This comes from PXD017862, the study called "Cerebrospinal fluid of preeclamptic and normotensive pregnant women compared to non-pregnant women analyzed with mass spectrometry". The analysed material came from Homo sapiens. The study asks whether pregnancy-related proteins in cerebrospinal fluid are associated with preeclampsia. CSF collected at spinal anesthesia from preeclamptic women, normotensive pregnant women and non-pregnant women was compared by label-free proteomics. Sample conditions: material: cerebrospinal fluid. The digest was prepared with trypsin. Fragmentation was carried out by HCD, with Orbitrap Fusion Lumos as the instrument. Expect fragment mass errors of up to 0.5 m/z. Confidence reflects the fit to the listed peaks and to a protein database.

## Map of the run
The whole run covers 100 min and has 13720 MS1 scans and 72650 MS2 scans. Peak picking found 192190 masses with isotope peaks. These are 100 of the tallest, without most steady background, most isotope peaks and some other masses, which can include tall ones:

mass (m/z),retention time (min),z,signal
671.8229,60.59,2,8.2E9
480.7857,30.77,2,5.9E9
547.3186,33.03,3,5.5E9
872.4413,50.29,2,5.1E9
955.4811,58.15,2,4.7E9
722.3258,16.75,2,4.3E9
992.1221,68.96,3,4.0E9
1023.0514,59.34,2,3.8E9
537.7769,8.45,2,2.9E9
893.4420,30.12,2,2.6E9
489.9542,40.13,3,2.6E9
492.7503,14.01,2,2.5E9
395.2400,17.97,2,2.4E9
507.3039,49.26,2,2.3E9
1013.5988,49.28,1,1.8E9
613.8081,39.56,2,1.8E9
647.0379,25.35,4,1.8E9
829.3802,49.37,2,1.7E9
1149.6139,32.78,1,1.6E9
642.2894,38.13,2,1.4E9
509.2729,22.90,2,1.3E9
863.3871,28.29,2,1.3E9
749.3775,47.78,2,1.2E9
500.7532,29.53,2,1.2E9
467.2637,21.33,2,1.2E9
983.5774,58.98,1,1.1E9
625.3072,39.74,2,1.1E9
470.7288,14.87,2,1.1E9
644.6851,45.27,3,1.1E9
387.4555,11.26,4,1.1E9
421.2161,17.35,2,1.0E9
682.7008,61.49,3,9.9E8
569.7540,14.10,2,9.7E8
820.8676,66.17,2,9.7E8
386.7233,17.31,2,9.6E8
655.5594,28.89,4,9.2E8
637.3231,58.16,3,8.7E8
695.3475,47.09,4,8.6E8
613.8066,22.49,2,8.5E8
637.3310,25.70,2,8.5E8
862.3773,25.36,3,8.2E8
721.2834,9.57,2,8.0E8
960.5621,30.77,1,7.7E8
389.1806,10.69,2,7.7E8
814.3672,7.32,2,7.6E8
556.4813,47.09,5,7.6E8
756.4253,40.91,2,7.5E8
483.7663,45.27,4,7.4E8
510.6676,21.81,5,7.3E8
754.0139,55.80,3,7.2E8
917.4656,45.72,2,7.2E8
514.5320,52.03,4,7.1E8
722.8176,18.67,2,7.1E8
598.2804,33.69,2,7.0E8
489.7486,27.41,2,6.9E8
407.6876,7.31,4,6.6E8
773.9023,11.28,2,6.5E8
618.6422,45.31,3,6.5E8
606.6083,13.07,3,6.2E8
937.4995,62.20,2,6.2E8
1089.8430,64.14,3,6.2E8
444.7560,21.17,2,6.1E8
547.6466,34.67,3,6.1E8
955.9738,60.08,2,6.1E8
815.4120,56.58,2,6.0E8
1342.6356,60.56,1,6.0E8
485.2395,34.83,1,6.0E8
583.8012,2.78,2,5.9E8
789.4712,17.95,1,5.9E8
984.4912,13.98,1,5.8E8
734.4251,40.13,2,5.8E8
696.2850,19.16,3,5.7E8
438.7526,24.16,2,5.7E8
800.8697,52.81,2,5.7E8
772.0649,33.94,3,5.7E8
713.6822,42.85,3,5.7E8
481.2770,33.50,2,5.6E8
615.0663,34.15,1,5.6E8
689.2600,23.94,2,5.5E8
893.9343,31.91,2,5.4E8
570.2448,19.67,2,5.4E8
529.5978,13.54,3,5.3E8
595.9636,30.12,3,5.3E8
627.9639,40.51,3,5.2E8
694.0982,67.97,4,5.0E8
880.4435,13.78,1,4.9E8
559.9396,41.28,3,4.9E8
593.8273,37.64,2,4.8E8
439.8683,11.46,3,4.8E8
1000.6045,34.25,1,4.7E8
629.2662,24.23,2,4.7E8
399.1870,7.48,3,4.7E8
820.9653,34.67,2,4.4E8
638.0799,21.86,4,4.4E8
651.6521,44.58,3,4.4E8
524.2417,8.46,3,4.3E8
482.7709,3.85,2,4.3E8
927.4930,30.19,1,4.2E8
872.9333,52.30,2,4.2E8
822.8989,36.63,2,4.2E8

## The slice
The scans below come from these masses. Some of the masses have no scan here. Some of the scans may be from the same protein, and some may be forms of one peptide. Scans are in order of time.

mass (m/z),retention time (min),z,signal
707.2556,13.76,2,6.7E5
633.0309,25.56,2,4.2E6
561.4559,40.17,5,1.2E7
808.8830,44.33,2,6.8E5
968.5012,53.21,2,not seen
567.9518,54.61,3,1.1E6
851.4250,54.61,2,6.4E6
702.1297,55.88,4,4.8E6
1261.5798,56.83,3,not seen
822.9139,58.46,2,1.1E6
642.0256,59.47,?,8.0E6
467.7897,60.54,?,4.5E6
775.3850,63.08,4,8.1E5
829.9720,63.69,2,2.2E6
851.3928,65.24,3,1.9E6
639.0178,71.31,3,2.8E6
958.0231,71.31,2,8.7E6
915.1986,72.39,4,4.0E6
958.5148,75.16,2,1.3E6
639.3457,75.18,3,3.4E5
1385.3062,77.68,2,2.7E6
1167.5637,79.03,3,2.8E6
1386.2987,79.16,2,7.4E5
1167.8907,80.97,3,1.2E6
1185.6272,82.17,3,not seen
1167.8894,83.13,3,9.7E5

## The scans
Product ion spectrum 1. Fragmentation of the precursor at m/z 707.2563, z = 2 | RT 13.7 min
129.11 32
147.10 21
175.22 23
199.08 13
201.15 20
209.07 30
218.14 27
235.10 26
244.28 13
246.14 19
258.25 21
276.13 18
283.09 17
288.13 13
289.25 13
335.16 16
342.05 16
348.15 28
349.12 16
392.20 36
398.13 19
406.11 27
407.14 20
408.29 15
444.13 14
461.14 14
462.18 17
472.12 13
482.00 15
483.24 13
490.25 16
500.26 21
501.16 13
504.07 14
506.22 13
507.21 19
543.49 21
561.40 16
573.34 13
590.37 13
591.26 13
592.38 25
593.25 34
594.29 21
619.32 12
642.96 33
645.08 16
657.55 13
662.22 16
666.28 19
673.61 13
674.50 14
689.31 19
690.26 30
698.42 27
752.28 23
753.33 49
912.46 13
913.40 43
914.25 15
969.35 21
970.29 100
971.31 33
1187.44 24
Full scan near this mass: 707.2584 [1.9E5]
Interpreted peaks: nothing assigned
Candidates, best first: unidentified

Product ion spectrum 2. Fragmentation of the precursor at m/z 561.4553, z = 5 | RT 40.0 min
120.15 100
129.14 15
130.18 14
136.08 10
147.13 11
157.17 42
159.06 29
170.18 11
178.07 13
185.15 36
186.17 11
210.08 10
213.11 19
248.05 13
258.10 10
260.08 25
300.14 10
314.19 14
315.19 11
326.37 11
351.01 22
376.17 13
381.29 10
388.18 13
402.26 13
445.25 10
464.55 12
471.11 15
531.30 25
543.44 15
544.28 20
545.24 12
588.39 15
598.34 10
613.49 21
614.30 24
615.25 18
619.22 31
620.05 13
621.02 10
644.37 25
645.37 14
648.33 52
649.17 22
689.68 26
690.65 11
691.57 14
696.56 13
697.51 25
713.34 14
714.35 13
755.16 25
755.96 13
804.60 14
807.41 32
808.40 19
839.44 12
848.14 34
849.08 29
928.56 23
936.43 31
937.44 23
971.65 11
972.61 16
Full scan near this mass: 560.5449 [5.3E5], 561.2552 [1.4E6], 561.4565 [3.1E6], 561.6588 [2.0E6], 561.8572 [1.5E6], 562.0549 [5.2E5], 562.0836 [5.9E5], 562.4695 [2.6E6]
Interpreted peaks:
147.13,y1 +K
376.17,y3 +TQ
848.14,y14²⁺
619.22,y15³⁺ +C[+57.0215]
648.33,y16³⁺ +S
614.30,b5
713.34,b6 +V
258.10,y2-NH3
928.56,y7 or y15²⁺
120.15,immonium F
136.08,immonium Y
159.06,immonium W
Candidates, best first: {"WQQGNVFSC[+57.0215]SVMHEALHN[+0.9840]HYTQK isolated at M+1": 0.70, "WQQGN[+0.9840]VFSC[+57.0215]SVMHEALHN[+0.9840]HYTQK": 0.05}
Source protein: Immunoglobulin gamma-1 heavy chain (P0DOX5) (or a close relative), if the peptide is right

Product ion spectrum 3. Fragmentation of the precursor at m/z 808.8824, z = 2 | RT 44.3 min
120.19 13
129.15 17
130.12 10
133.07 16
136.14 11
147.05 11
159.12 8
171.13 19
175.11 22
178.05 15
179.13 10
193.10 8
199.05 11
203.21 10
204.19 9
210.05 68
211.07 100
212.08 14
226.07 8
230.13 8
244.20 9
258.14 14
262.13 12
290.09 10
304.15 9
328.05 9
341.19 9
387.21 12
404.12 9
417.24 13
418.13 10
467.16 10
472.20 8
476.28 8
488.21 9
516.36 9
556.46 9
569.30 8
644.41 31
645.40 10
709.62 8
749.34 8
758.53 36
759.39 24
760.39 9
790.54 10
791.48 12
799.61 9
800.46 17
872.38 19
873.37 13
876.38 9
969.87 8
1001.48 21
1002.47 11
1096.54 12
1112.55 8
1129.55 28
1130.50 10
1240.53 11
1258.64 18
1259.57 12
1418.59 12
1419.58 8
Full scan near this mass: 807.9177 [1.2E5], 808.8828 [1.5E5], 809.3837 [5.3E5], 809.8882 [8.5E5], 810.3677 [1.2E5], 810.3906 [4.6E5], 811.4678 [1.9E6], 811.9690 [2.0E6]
Interpreted peaks:
175.11,y1 +R
304.15,y2 +E
417.24,y3 +L
516.36,y4 +V
644.41,y5 +Q
759.39,y6 +D
872.38,y7 +L
1001.48,y8 +E
1129.55,y9 +Q
1258.64,y10 +Q[+0.9840]
1418.59,y11 +C[+57.0215]
758.53,y12²⁺ +P
199.05,b2 +TP
488.21,b4 +C[+57.0215]Q[+0.9840]
1112.55,y9-NH3
749.34,y12-H2O²⁺
341.19,b3-H2O
171.13,a2
645.40,y5 13C
760.39,y6 13C
873.37,y7 13C
1002.47,y8 13C
1130.50,y9 13C
1259.57,y10 13C
1419.58,y11 13C
Candidates, best first: {"TPC[+57.0215]Q[+0.9840]QELDQVLER": 0.95}
Source protein: Insulin-like growth factor-binding protein 2 (IGFBP2, P18065)

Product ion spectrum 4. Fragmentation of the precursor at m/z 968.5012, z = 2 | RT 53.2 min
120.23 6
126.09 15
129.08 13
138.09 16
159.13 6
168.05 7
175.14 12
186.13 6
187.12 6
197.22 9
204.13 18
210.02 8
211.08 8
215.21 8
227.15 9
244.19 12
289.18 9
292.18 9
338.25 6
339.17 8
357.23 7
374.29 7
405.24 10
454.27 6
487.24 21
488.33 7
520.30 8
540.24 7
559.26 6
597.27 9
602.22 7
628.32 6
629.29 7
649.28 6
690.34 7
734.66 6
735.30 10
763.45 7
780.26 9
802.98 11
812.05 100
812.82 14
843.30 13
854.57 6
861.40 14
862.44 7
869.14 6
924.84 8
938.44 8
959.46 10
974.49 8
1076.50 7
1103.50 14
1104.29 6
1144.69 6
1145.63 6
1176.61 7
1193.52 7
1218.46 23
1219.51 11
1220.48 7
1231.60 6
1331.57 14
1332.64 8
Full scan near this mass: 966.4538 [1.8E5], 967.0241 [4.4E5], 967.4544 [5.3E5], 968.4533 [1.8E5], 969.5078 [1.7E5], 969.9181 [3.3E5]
Interpreted peaks:
175.14,y1 +R
374.29,y3 +QA
487.24,y4 +I
602.22,y5 +D
843.30,y7 +QL
974.49,y8 +M
1103.50,y9 +E
1218.46,y10 +D
1331.57,y11 +L
735.30,y12²⁺ +H
763.45,y13²⁺ +G
812.05,y14²⁺ +P
861.40,y15²⁺ +V
215.21,b2 +LT
357.23,y3-NH3
802.98,y14-H2O²⁺
187.12,a2
690.34,a7
1193.52,a11
959.46,precursor-H2O²⁺
488.33,y4 13C
1219.51,y10 13C
1332.64,y11 13C
Candidates, best first: {"LTVPGHLDEMQLDIQAR": 0.99}
Source protein: Complement C4-B (C4B, P0C0L5) (or a close relative)

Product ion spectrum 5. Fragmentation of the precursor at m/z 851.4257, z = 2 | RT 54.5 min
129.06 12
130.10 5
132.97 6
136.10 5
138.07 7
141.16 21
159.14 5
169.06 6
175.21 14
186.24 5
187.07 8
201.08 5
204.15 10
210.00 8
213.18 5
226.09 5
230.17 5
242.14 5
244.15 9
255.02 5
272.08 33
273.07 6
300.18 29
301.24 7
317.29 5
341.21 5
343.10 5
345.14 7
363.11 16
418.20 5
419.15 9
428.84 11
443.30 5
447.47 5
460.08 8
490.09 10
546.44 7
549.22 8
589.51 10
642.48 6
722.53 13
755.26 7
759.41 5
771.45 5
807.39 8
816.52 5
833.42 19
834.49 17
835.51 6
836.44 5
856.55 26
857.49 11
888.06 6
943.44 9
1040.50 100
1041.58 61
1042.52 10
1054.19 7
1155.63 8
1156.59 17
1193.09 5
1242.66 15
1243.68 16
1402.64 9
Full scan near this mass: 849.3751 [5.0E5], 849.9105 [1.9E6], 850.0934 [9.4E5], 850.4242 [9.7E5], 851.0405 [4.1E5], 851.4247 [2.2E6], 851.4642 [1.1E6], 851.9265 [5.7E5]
Interpreted peaks:
175.21,y1 +R
419.15,y3 +FP
490.09,y4 +A
589.51,y5 +V
856.55,y8 +PGI
428.84,y8²⁺
1040.50,y10 +PS
1155.63,y11 +D
1242.66,y12 +S
1402.64,y13 +C[+57.0215]
300.18,b2 +IW
460.08,b3 +C[+57.0215]
255.02,y2-NH3
272.08,y2 or a2
943.44,y9 or b8
159.14,immonium W
857.49,y8 13C
1041.58,y10 13C
Candidates, best first: {"IWC[+57.0215]SDPSPGIVAFPR": 0.99}
Source protein: BDNF/NT-3 growth factors receptor (NTRK2, Q16620)

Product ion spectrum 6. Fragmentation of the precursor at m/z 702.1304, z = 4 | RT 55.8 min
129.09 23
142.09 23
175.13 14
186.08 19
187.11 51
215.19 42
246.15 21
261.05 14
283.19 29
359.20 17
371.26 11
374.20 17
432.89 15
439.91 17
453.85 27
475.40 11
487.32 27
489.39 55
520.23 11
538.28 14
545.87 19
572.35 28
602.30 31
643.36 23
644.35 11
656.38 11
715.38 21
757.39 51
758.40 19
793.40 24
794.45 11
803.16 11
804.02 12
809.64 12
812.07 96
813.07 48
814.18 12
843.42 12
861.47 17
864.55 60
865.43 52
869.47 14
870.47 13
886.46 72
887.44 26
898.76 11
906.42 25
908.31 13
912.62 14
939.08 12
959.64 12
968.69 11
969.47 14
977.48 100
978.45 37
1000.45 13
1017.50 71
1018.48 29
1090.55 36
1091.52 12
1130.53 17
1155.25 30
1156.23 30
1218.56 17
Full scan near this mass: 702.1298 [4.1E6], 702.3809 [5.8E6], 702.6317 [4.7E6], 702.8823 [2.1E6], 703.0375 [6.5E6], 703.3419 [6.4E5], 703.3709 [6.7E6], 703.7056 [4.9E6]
Relative to scan 4, the neutral mass is about 869.50 Da heavier. Recurring here: that scan's y1, y3, y4, y5, y7, y10, y14²⁺ and y15²⁺.
Interpreted peaks:
175.13,y1 +R
246.15,y2 +A
374.20,y3 +Q
487.32,y4 +I
602.30,y5 +D
715.38,y6 +L
843.42,y7 +Q
1218.56,y10 +DEM
812.07,y14²⁺
861.47,y15²⁺ +V
968.69,y17²⁺ +LT
1155.25,y20²⁺ +PYI
864.55,y23³⁺ +PGK
215.19,b2 +IT
757.39,b7
187.11,a2
758.40,b7 13C
Candidates, best first: {"ITPGKPYILTVPGHLDEMQLDIQAR": 0.99}
Source protein: Complement C4-B (C4B, P0C0L5) (or a close relative)

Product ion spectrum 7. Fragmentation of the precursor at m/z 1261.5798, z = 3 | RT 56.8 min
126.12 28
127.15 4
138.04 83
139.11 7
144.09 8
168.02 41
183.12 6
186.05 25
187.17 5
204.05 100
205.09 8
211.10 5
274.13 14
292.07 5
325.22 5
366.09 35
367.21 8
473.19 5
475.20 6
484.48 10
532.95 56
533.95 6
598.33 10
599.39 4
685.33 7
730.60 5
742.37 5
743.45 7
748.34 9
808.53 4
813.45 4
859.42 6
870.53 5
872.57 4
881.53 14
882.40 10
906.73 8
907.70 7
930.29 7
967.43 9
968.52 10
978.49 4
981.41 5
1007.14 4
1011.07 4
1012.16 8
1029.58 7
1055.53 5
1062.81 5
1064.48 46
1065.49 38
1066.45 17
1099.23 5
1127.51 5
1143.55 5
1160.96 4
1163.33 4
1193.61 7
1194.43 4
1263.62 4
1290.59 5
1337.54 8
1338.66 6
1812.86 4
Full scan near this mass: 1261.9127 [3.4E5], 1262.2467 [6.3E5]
Interpreted peaks:
598.33,y6
685.33,y7 +S
742.37,y8 +G
813.45,y9 +A
870.53,y10 +G
967.43,y11 +P
484.48,y11²⁺
1064.48,y12 +P
532.95,y12²⁺
1193.61,y13 +E
1337.54,y15 +GS
1055.53,b9
881.53,b16²⁺
325.22,y3-H2O
1263.62,y14-NH3
274.13,a3
599.39,y6 13C
1065.49,y12 13C
1194.43,y13 13C
1338.66,y15 13C
Candidates, best first: {"FPGIRPEEEAYGEDGNPLPDFDGSEPPGAGSPASAPR": 0.90}
Source protein: Pituitary adenylate cyclase-activating polypeptide (ADCYAP1, P18509)

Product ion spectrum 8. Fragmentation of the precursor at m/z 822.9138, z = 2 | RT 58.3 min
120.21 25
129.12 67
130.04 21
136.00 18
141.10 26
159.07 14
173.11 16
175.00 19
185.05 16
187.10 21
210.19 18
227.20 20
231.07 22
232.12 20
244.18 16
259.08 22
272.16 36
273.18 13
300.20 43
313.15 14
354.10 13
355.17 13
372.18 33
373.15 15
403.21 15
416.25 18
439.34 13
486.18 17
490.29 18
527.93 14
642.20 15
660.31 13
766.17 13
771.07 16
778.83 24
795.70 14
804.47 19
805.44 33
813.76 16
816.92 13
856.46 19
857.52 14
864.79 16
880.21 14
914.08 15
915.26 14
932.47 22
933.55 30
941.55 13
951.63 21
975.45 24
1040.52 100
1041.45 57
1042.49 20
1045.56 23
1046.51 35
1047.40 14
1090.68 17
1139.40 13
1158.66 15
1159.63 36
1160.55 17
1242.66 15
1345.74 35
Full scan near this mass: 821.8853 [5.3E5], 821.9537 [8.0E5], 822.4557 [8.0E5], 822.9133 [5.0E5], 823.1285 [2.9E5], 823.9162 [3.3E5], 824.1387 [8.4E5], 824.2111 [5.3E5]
Relative to scan 5, this peptide measures about 57.02 Da lighter. Recurring here: scan 5's b2, y1, y8, y10 and y12. Shifted by that mass: that scan's b3 to 403.21, y13 to 1345.74.
Interpreted peaks:
175.00,y1 +R
856.46,y8
1040.52,y10 +PS
1242.66,y12 +SD
1345.74,y13 +C
300.20,b2 +IW
403.21,b3 +C
272.16,y2 or a2
490.29,y4 or b4
813.76,precursor-H2O²⁺
120.21,immonium F
159.07,immonium W
857.52,y8 13C
1041.45,y10 13C
Candidates, best first: {"IWCSDPSPGIVAFPR": 0.99}
Source protein: BDNF/NT-3 growth factors receptor (NTRK2, Q16620)

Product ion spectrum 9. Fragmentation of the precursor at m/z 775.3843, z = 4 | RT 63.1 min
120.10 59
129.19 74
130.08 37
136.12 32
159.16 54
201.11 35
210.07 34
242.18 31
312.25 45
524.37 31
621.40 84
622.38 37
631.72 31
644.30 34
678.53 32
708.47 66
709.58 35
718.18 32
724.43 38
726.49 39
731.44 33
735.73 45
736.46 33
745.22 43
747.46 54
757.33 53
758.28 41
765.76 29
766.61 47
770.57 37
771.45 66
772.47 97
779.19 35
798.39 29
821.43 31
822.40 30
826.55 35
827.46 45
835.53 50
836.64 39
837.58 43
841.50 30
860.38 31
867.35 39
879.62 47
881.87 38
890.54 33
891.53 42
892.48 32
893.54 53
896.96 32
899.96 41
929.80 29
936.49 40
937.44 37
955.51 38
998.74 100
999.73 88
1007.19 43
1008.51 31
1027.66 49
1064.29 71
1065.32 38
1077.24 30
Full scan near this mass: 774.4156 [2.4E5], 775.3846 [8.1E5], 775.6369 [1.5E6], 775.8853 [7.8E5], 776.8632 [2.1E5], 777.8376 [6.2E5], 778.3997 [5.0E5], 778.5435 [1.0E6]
Interpreted peaks:
312.25,y2 +HR
524.37,y4 +VI
621.40,y5 +P
708.47,y6 +S
821.43,y7 +L
936.49,y8 +D
835.53,y15²⁺
899.96,y16²⁺ +Q[+0.9840]
1064.29,y19²⁺ +LSQ
242.18,b2 +LQ
120.10,immonium F
159.16,immonium W
622.38,y5 13C
709.58,y6 13C
Candidates, best first: {"LQETSNWLLSQQ[+0.9840]QADGSFQDLSPVIHR": 0.40, "LQETSN[+0.9840]WLLSQQQADGSFQDLSPVIHR": 0.20, "LQETSNWLLSQQQ[+0.9840]ADGSFQDLSPVIHR": 0.20, "LQETSNWLLSQQQADGSFQ[+0.9840]DLSPVIHR": 0.05}
Source protein: Complement C4-B (C4B, P0C0L5)

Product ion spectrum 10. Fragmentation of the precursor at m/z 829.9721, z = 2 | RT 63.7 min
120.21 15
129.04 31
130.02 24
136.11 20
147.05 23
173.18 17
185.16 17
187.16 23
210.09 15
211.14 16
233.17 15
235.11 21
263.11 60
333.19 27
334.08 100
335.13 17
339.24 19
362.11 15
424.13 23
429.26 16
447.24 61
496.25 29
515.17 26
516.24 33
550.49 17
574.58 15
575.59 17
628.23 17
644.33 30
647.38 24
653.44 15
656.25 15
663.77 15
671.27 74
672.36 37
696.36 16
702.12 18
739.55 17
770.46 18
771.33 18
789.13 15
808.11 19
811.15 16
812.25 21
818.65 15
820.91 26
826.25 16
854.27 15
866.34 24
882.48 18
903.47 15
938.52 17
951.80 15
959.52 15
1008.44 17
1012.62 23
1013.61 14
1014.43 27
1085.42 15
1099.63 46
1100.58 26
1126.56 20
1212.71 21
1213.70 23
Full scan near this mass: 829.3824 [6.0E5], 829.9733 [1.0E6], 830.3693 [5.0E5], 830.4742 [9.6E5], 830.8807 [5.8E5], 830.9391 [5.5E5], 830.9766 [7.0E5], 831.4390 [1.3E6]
Interpreted peaks:
147.05,y1 +K
333.19,y3 +DA
671.27,y6 +PLK
770.46,y7 +V
1012.62,y9 +LQ[+0.9840]
1099.63,y10 +S
550.49,y10²⁺
1212.71,y11 +L
263.11,b2 +DF
334.08,b3 +A
447.24,b4 +L
647.38,b6 +LS
129.04,y1-H2O
653.44,y6-H2O
882.48,y8-NH3
429.26,b4-H2O
235.11,a2
820.91,precursor-H2O²⁺
120.21,immonium F
672.36,y6 13C
1013.61,y9 13C
1100.58,y10 13C
Candidates, best first: {"DFALLSLQ[+0.9840]VPLKDAK": 0.75}
Source protein: Complement C4-B (C4B, P0C0L5) (or a close relative), if the peptide is right

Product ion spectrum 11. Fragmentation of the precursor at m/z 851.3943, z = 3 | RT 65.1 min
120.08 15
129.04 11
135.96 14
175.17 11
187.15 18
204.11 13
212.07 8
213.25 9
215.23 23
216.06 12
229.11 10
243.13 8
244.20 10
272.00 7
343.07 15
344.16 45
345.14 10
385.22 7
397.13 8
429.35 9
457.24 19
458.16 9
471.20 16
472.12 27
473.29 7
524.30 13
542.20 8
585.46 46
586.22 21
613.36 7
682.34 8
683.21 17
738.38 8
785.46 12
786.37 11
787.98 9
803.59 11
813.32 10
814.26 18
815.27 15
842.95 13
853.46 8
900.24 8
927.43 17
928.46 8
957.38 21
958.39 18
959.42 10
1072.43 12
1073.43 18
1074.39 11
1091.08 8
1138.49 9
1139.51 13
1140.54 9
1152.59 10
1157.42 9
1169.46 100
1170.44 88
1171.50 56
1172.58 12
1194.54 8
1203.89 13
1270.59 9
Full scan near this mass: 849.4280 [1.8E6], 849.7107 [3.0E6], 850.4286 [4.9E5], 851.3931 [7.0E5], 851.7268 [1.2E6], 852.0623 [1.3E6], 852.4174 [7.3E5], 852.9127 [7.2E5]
Interpreted peaks:
175.17,y1 +R
524.30,y4 +SYV
785.46,y6 +FN
900.24,y7 +D
957.38,y8 +G
1072.43,y9 +D
585.46,y10²⁺ +P
813.32,y14²⁺
215.23,b2 +TL
344.16,b3 +E
457.24,b4 +I
927.43,b9
1139.51,b11 +PN[+0.9840]
1270.59,b12 +M
187.15,a2
1169.46,y10 or y21²⁺
120.08,immonium F
135.96,immonium Y
928.46,b9 13C
1140.54,b11 13C
Candidates, best first: {"TLEIPGNSDPN[+0.9840]MIPDGDFNSYVR": 0.30, "TLEIPGN[+0.9840]SDPNMIPDGDFNSYVR": 0.10}
Source protein: Complement C4-B (C4B, P0C0L5) (or a close relative), if the peptide is right

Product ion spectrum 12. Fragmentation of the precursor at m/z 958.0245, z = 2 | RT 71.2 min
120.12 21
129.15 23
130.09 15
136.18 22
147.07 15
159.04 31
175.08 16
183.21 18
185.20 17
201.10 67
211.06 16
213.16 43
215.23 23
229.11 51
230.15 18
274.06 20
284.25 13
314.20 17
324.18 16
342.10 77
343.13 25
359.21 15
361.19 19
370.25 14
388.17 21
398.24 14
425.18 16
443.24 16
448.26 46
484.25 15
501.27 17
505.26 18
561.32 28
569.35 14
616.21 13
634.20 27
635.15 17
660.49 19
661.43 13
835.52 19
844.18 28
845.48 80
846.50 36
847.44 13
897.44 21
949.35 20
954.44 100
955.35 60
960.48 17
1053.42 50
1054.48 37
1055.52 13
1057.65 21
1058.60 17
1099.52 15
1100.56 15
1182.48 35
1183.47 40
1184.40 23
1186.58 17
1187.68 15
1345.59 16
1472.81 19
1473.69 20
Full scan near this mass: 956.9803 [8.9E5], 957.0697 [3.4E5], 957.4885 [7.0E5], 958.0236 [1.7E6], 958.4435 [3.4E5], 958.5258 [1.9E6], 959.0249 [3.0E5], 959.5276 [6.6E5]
Interpreted peaks:
147.07,y1 +K
361.19,y3 +TL
448.26,y4 +S
561.32,y5 +L
660.49,y6 +V
845.48,y8 +GQ
1057.65,y10 +VI
1186.58,y11 +E
1472.81,y14 +GND
844.18,y16²⁺ +LT
229.11,b2 +EV
342.10,b3 +L
443.24,b4 +T
129.15,y1-H2O
211.06,b2-H2O
324.18,b3-H2O
425.18,b4-H2O
201.10,a2
314.20,a3
1099.52,a11
846.50,y8 13C
1058.60,y10 13C
1187.68,y11 13C
1473.69,y14 13C
Candidates, best first: {"EVLTGNDEVIGQVLSTLK": 0.99}
Source protein: V-type proton ATPase subunit S1 (ATP6AP1, Q15904)

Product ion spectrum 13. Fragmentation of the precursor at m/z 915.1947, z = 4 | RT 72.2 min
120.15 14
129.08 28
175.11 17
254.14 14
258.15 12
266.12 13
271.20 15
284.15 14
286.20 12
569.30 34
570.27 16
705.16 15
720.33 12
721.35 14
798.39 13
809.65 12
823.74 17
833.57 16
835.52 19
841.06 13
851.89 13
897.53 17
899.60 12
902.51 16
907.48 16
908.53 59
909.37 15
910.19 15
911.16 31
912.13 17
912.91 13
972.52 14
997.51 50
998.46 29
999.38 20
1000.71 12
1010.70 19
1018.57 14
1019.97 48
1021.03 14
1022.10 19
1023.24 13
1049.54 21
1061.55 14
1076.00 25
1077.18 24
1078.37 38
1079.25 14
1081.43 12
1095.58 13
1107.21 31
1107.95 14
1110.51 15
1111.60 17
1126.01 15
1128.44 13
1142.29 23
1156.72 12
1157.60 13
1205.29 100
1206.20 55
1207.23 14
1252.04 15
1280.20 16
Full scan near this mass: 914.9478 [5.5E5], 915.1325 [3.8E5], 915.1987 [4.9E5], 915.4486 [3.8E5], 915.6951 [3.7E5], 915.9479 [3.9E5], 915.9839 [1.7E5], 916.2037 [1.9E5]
Interpreted peaks:
175.11,y1 +R
997.51,y7
908.53,y15²⁺
972.52,y16²⁺ +Q
1022.10,y17²⁺ +V
1078.37,y18²⁺ +L
1107.21,y19²⁺ +G
1156.72,y20²⁺ +V
1205.29,y21²⁺ +P
1049.54,b20²⁺
1095.58,y8-NH3
1076.00,b21-H2O²⁺
120.15,immonium F
998.46,y7 13C
Candidates, best first: {"EC[+57.0215]VGFEAVQ[+0.9840]EVPVGLVQPASATLYDYYNPERR": 0.35}
Source protein: Complement C4-B (C4B, P0C0L5) (or a close relative), if the peptide is right

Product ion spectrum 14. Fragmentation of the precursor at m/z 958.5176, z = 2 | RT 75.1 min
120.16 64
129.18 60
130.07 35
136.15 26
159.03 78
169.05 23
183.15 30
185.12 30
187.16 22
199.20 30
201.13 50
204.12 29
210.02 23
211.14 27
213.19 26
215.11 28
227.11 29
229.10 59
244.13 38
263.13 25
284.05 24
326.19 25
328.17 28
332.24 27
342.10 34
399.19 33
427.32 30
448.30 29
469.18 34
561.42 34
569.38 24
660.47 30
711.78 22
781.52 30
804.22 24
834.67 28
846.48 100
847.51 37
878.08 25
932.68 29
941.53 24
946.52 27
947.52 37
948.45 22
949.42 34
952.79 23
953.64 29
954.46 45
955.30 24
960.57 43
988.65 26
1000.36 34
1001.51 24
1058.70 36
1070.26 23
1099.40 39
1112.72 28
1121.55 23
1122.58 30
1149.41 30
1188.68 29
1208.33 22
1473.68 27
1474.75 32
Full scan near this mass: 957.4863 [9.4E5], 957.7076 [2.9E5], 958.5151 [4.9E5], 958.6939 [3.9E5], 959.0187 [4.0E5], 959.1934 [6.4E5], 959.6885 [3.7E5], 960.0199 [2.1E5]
Against scan 12, the neutral mass is about 0.99 Da heavier. Recurring here: that scan's b2, b3, y4, y5 and y6.
Interpreted peaks:
448.30,y4
561.42,y5 +L
660.47,y6 +V
846.48,y8 +GQ[+0.9840]
1058.70,y10 +VI
1473.68,y14
229.10,b2 +EV
342.10,b3 +L
129.18,y1-H2O
941.53,y9-H2O
211.14,b2-H2O
201.13,a2
949.42,precursor-H2O²⁺
847.51,y8 13C
Candidates, best first: {"EVLTGNDEVIGQ[+0.9840]VLSTLK": 0.90}
Source protein: V-type proton ATPase subunit S1 (ATP6AP1, Q15904)

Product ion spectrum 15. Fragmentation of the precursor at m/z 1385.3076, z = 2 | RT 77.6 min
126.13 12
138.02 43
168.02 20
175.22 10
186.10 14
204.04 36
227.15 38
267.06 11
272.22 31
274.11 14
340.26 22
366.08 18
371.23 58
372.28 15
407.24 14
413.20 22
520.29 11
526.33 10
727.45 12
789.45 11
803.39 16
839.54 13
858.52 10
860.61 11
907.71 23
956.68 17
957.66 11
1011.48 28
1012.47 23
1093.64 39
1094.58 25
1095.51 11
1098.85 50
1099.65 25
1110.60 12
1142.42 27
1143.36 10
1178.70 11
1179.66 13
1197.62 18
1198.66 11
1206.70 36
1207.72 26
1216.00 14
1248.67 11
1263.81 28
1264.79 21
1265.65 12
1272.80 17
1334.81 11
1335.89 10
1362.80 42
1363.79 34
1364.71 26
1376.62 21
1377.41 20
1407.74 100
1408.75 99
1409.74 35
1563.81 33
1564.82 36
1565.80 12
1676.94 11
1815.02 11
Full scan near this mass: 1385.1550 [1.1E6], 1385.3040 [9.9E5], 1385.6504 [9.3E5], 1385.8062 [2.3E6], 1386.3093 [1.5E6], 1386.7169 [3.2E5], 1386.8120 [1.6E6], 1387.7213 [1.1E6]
Interpreted peaks:
175.22,y1 +R
272.22,y2 +P
371.23,y3 +V
727.45,y6 +LQD
1011.48,y9 +GVQ
1110.60,y10 +V
1197.62,y11 +S
1407.74,y13 +PL
1563.81,y15 +GV
1676.94,y16 +L
907.71,y17²⁺ +H
1098.85,y21²⁺
1142.42,y22²⁺ +S
1216.00,y23²⁺ +F
227.15,b2 +LL
340.26,b3 +L
956.68,b9
1093.64,b10 +H
1206.70,b11 +L
1263.81,b12 +G
1362.80,b13 +V
1179.66,y11-H2O
839.54,b8-H2O
1178.70,a11
1334.81,a13
1376.62,precursor-H2O²⁺
372.28,y3 13C
957.66,b9 13C
1094.58,b10 13C
1198.66,y11 13C
1207.72,b11 13C
1264.79,b12 13C
1363.79,b13 13C
1408.75,y13 13C
1564.82,y15 13C
Candidates, best first: {"LLLFSPSVVHLGVPLSVGVQLQDVPR": 0.99}
Source protein: Complement C4-B (C4B, P0C0L5) (or a close relative)

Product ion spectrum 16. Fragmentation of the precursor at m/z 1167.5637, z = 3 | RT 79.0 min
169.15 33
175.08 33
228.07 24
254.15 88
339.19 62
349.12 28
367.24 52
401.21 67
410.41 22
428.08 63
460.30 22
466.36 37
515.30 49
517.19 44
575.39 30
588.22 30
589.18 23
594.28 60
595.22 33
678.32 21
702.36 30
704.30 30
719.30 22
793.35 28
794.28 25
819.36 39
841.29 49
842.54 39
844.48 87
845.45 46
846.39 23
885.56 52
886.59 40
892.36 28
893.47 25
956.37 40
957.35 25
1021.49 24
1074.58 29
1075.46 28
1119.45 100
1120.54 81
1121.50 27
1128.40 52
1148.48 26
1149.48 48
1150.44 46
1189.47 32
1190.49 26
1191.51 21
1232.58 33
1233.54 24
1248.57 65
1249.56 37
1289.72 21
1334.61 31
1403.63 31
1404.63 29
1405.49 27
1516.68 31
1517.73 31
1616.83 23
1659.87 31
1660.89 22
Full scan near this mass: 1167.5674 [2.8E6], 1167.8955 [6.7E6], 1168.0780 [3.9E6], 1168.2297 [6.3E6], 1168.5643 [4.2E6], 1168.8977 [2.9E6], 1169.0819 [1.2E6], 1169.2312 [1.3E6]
Interpreted peaks:
175.08,y1 +R
401.21,y3 +PE
515.30,y4 +N
678.32,y5 +Y
841.29,y6 +Y
956.37,y7 +D
1119.45,y8 +Y
1232.58,y9 +L
1404.63,y11 +AT
1659.87,y14 +PAS
793.35,b7
892.36,b8 +V
1149.48,b10 +QE
575.39,b10²⁺
1248.57,b11 +V
704.30,b6-H2O
957.35,y7 13C
1120.54,y8 13C
1233.54,y9 13C
1249.56,b11 13C
1405.49,y11 13C
1660.89,y14 13C
Candidates, best first: {"EC[+57.0215]VGFEAVQEVPVGLVQPASATLYDYYNPER": 0.90}
Source protein: Complement C4-B (C4B, P0C0L5) (or a close relative)

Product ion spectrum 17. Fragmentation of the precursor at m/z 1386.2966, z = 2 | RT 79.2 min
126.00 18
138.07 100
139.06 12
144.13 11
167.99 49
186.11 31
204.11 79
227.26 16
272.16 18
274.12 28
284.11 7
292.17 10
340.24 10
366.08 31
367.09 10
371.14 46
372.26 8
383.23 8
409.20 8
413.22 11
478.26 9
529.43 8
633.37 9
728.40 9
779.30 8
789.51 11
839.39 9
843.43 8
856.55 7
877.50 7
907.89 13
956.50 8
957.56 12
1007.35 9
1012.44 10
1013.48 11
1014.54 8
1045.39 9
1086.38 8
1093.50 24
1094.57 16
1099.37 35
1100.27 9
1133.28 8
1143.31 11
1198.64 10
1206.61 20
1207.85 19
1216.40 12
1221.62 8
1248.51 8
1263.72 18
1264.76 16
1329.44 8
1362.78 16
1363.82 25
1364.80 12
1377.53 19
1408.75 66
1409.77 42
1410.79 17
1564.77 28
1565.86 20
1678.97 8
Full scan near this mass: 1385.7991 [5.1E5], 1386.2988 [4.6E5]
Interpreted peaks:
272.16,y2 +PR
371.14,y3 +V
728.40,y6 +LQ[+0.9840]D
856.55,y7 +Q
1012.44,y9 +GV
1198.64,y11 +SV
1408.75,y13 +PL
1564.77,y15 +GV
907.89,y17²⁺ +HL
957.56,y18²⁺ +V
1007.35,y19²⁺ +V
1099.37,y21²⁺ +PS
1216.40,y23²⁺ +FS
1329.44,y25²⁺ +LL
227.26,b2 +LL
340.24,b3 +L
956.50,b9
1206.61,b11 +HL
1263.72,b12 +G
1362.78,b13 +V
1093.50,b10 or y10-H2O
372.26,y3 13C
1264.76,b12 13C
1409.77,y13 13C
1565.86,y15 13C
Candidates, best first: {"LLLFSPSVVHLGVPLSVGVQLQ[+0.9840]DVPR isolated at M+1": 0.80, "LLLFSPSVVHLGVPLSVGVQ[+0.9840]LQDVPR isolated at M+1": 0.05}
Source protein: Complement C4-B (C4B, P0C0L5) (or a close relative)

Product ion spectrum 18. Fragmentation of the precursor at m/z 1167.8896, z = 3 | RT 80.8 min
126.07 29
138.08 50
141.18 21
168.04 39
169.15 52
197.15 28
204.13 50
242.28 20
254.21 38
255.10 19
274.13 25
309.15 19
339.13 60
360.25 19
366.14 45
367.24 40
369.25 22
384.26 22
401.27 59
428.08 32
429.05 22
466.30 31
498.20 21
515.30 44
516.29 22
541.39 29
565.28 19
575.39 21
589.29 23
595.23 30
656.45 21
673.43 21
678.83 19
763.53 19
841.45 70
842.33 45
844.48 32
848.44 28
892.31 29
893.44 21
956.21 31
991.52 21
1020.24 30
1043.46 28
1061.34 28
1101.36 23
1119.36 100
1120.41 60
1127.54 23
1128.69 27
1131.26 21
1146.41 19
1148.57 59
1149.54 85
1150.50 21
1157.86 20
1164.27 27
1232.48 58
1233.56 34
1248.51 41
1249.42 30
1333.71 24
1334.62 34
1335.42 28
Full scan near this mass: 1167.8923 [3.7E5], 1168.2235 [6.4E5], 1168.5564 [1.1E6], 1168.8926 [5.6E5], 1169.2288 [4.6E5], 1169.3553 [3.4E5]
Compared with scan 16, the neutral mass is about 0.98 Da heavier. Shared peaks include scan 16's b10, b11, y3, y4, y6, y7, y8 and y9.
Interpreted peaks:
401.27,y3 +PER
515.30,y4 +N
841.45,y6 +YY
956.21,y7 +D
1119.36,y8 +Y
1232.48,y9 +L
1333.71,y10 +T
1127.54,y20²⁺
892.31,b8
1020.24,b9 +Q
1149.54,b10 +E
1248.51,b11 +V
673.43,b12²⁺ +P
384.26,y3-NH3
498.20,y4-NH3
1101.36,y8-H2O
428.08,b4-H2O
848.44,b16-H2O²⁺
565.28,a5
575.39,b10²⁺ or b5-H2O
842.33,y6 13C
893.44,b8 13C
1120.41,y8 13C
1150.50,b10 13C
1233.56,y9 13C
1249.42,b11 13C
Candidates, best first: {"EC[+57.0215]VGFEAVQEVPVGLVQ[+0.9840]PASATLYDYYNPER": 0.65, "EC[+57.0215]VGFEAVQEVPVGLVQPASATLYDYYN[+0.9840]PER": 0.05}
Source protein: Complement C4-B (C4B, P0C0L5) (or a close relative), if the peptide is right

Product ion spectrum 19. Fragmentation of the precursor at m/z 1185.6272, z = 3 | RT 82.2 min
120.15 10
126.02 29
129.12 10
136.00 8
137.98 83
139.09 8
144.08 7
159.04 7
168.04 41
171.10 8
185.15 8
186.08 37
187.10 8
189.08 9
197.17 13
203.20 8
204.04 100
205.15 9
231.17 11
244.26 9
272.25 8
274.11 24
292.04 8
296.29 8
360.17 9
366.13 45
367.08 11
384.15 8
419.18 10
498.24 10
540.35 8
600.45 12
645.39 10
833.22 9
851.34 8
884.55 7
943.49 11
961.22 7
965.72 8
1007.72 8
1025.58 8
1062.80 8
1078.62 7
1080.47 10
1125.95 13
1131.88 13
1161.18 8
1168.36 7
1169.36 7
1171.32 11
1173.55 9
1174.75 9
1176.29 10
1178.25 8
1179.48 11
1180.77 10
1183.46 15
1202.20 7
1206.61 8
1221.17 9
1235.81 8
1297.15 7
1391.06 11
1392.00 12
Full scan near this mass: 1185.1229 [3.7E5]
Interpreted peaks: nothing assigned
Candidates, best first: no reliable match

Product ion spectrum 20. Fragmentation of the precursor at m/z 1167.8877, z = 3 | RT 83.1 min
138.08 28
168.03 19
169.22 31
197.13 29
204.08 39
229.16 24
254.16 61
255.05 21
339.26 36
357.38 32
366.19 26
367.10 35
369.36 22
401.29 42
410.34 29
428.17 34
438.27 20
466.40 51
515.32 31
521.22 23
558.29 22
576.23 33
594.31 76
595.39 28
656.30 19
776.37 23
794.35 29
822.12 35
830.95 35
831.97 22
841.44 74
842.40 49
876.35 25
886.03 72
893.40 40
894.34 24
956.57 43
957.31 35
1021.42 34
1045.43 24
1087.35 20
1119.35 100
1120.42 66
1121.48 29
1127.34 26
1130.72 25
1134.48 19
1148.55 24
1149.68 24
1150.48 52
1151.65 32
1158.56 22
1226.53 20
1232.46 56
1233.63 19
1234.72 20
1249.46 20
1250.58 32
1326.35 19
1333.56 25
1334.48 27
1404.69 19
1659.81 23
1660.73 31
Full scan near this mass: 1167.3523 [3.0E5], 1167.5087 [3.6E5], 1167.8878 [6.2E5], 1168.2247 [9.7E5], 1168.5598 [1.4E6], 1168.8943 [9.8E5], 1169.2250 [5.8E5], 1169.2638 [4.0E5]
Interpreted peaks: nothing assigned
Candidates, best first: unassigned

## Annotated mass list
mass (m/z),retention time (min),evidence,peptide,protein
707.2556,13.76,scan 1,no label,-
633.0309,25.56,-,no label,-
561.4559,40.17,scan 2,WQQGNVFSC[+57.0215]SVMHEALHN[+0.9840]HYTQK isolated at M+1 (uncertain),"Immunoglobulin gamma-1 heavy chain (P0DOX5) (or a close relative), if the peptide is right"
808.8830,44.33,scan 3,TPC[+57.0215]Q[+0.9840]QELDQVLER,IGFBP2
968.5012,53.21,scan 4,LTVPGHLDEMQLDIQAR,C4B (or a close relative)
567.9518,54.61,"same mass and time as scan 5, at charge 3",IWC[+57.0215]SDPSPGIVAFPR,NTRK2
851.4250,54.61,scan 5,IWC[+57.0215]SDPSPGIVAFPR,NTRK2
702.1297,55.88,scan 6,ITPGKPYILTVPGHLDEMQLDIQAR,C4B (or a close relative)
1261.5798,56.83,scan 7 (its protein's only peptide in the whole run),FPGIRPEEEAYGEDGNPLPDFDGSEPPGAGSPASAPR,ADCYAP1 (rests on one peptide)
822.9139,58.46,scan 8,IWCSDPSPGIVAFPR,NTRK2
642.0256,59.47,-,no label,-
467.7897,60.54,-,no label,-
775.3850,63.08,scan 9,LQETSNWLLSQQ[+0.9840]QADGSFQDLSPVIHR (site uncertain),C4B
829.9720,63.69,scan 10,DFALLSLQ[+0.9840]VPLKDAK (uncertain),"C4B (or a close relative), if the peptide is right"
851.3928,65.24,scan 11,TLEIPGNSDPN[+0.9840]MIPDGDFNSYVR (only a guess),"C4B (or a close relative), if the peptide is right"
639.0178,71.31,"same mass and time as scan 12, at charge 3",EVLTGNDEVIGQVLSTLK,ATP6AP1
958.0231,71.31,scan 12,EVLTGNDEVIGQVLSTLK,ATP6AP1
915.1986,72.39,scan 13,EC[+57.0215]VGFEAVQ[+0.9840]EVPVGLVQPASATLYDYYNPERR (only a guess),"C4B (or a close relative), if the peptide is right"
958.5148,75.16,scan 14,EVLTGNDEVIGQ[+0.9840]VLSTLK,ATP6AP1
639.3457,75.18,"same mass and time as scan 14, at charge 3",EVLTGNDEVIGQ[+0.9840]VLSTLK,ATP6AP1
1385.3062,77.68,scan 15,LLLFSPSVVHLGVPLSVGVQLQDVPR,C4B (or a close relative)
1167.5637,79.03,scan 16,EC[+57.0215]VGFEAVQEVPVGLVQPASATLYDYYNPER,C4B (or a close relative)
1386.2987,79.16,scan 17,LLLFSPSVVHLGVPLSVGVQLQ[+0.9840]DVPR isolated at M+1 (uncertain),C4B (or a close relative)
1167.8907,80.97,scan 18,EC[+57.0215]VGFEAVQEVPVGLVQ[+0.9840]PASATLYDYYNPER (uncertain),"C4B (or a close relative), if the peptide is right"
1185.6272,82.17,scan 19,no label,-
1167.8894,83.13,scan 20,no label,-

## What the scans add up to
- Scans 4, 6, 9, 15, 16 and 17: 5 peptides of Complement C4-B (C4B, P0C0L5). These scans cover residues 23-48, 245-269, 1100-1126 and 1534-1564 of its 1744 residues. 4 of the peptides could also come from a close relative. Scans 10, 11, 13 and 18 may belong here too.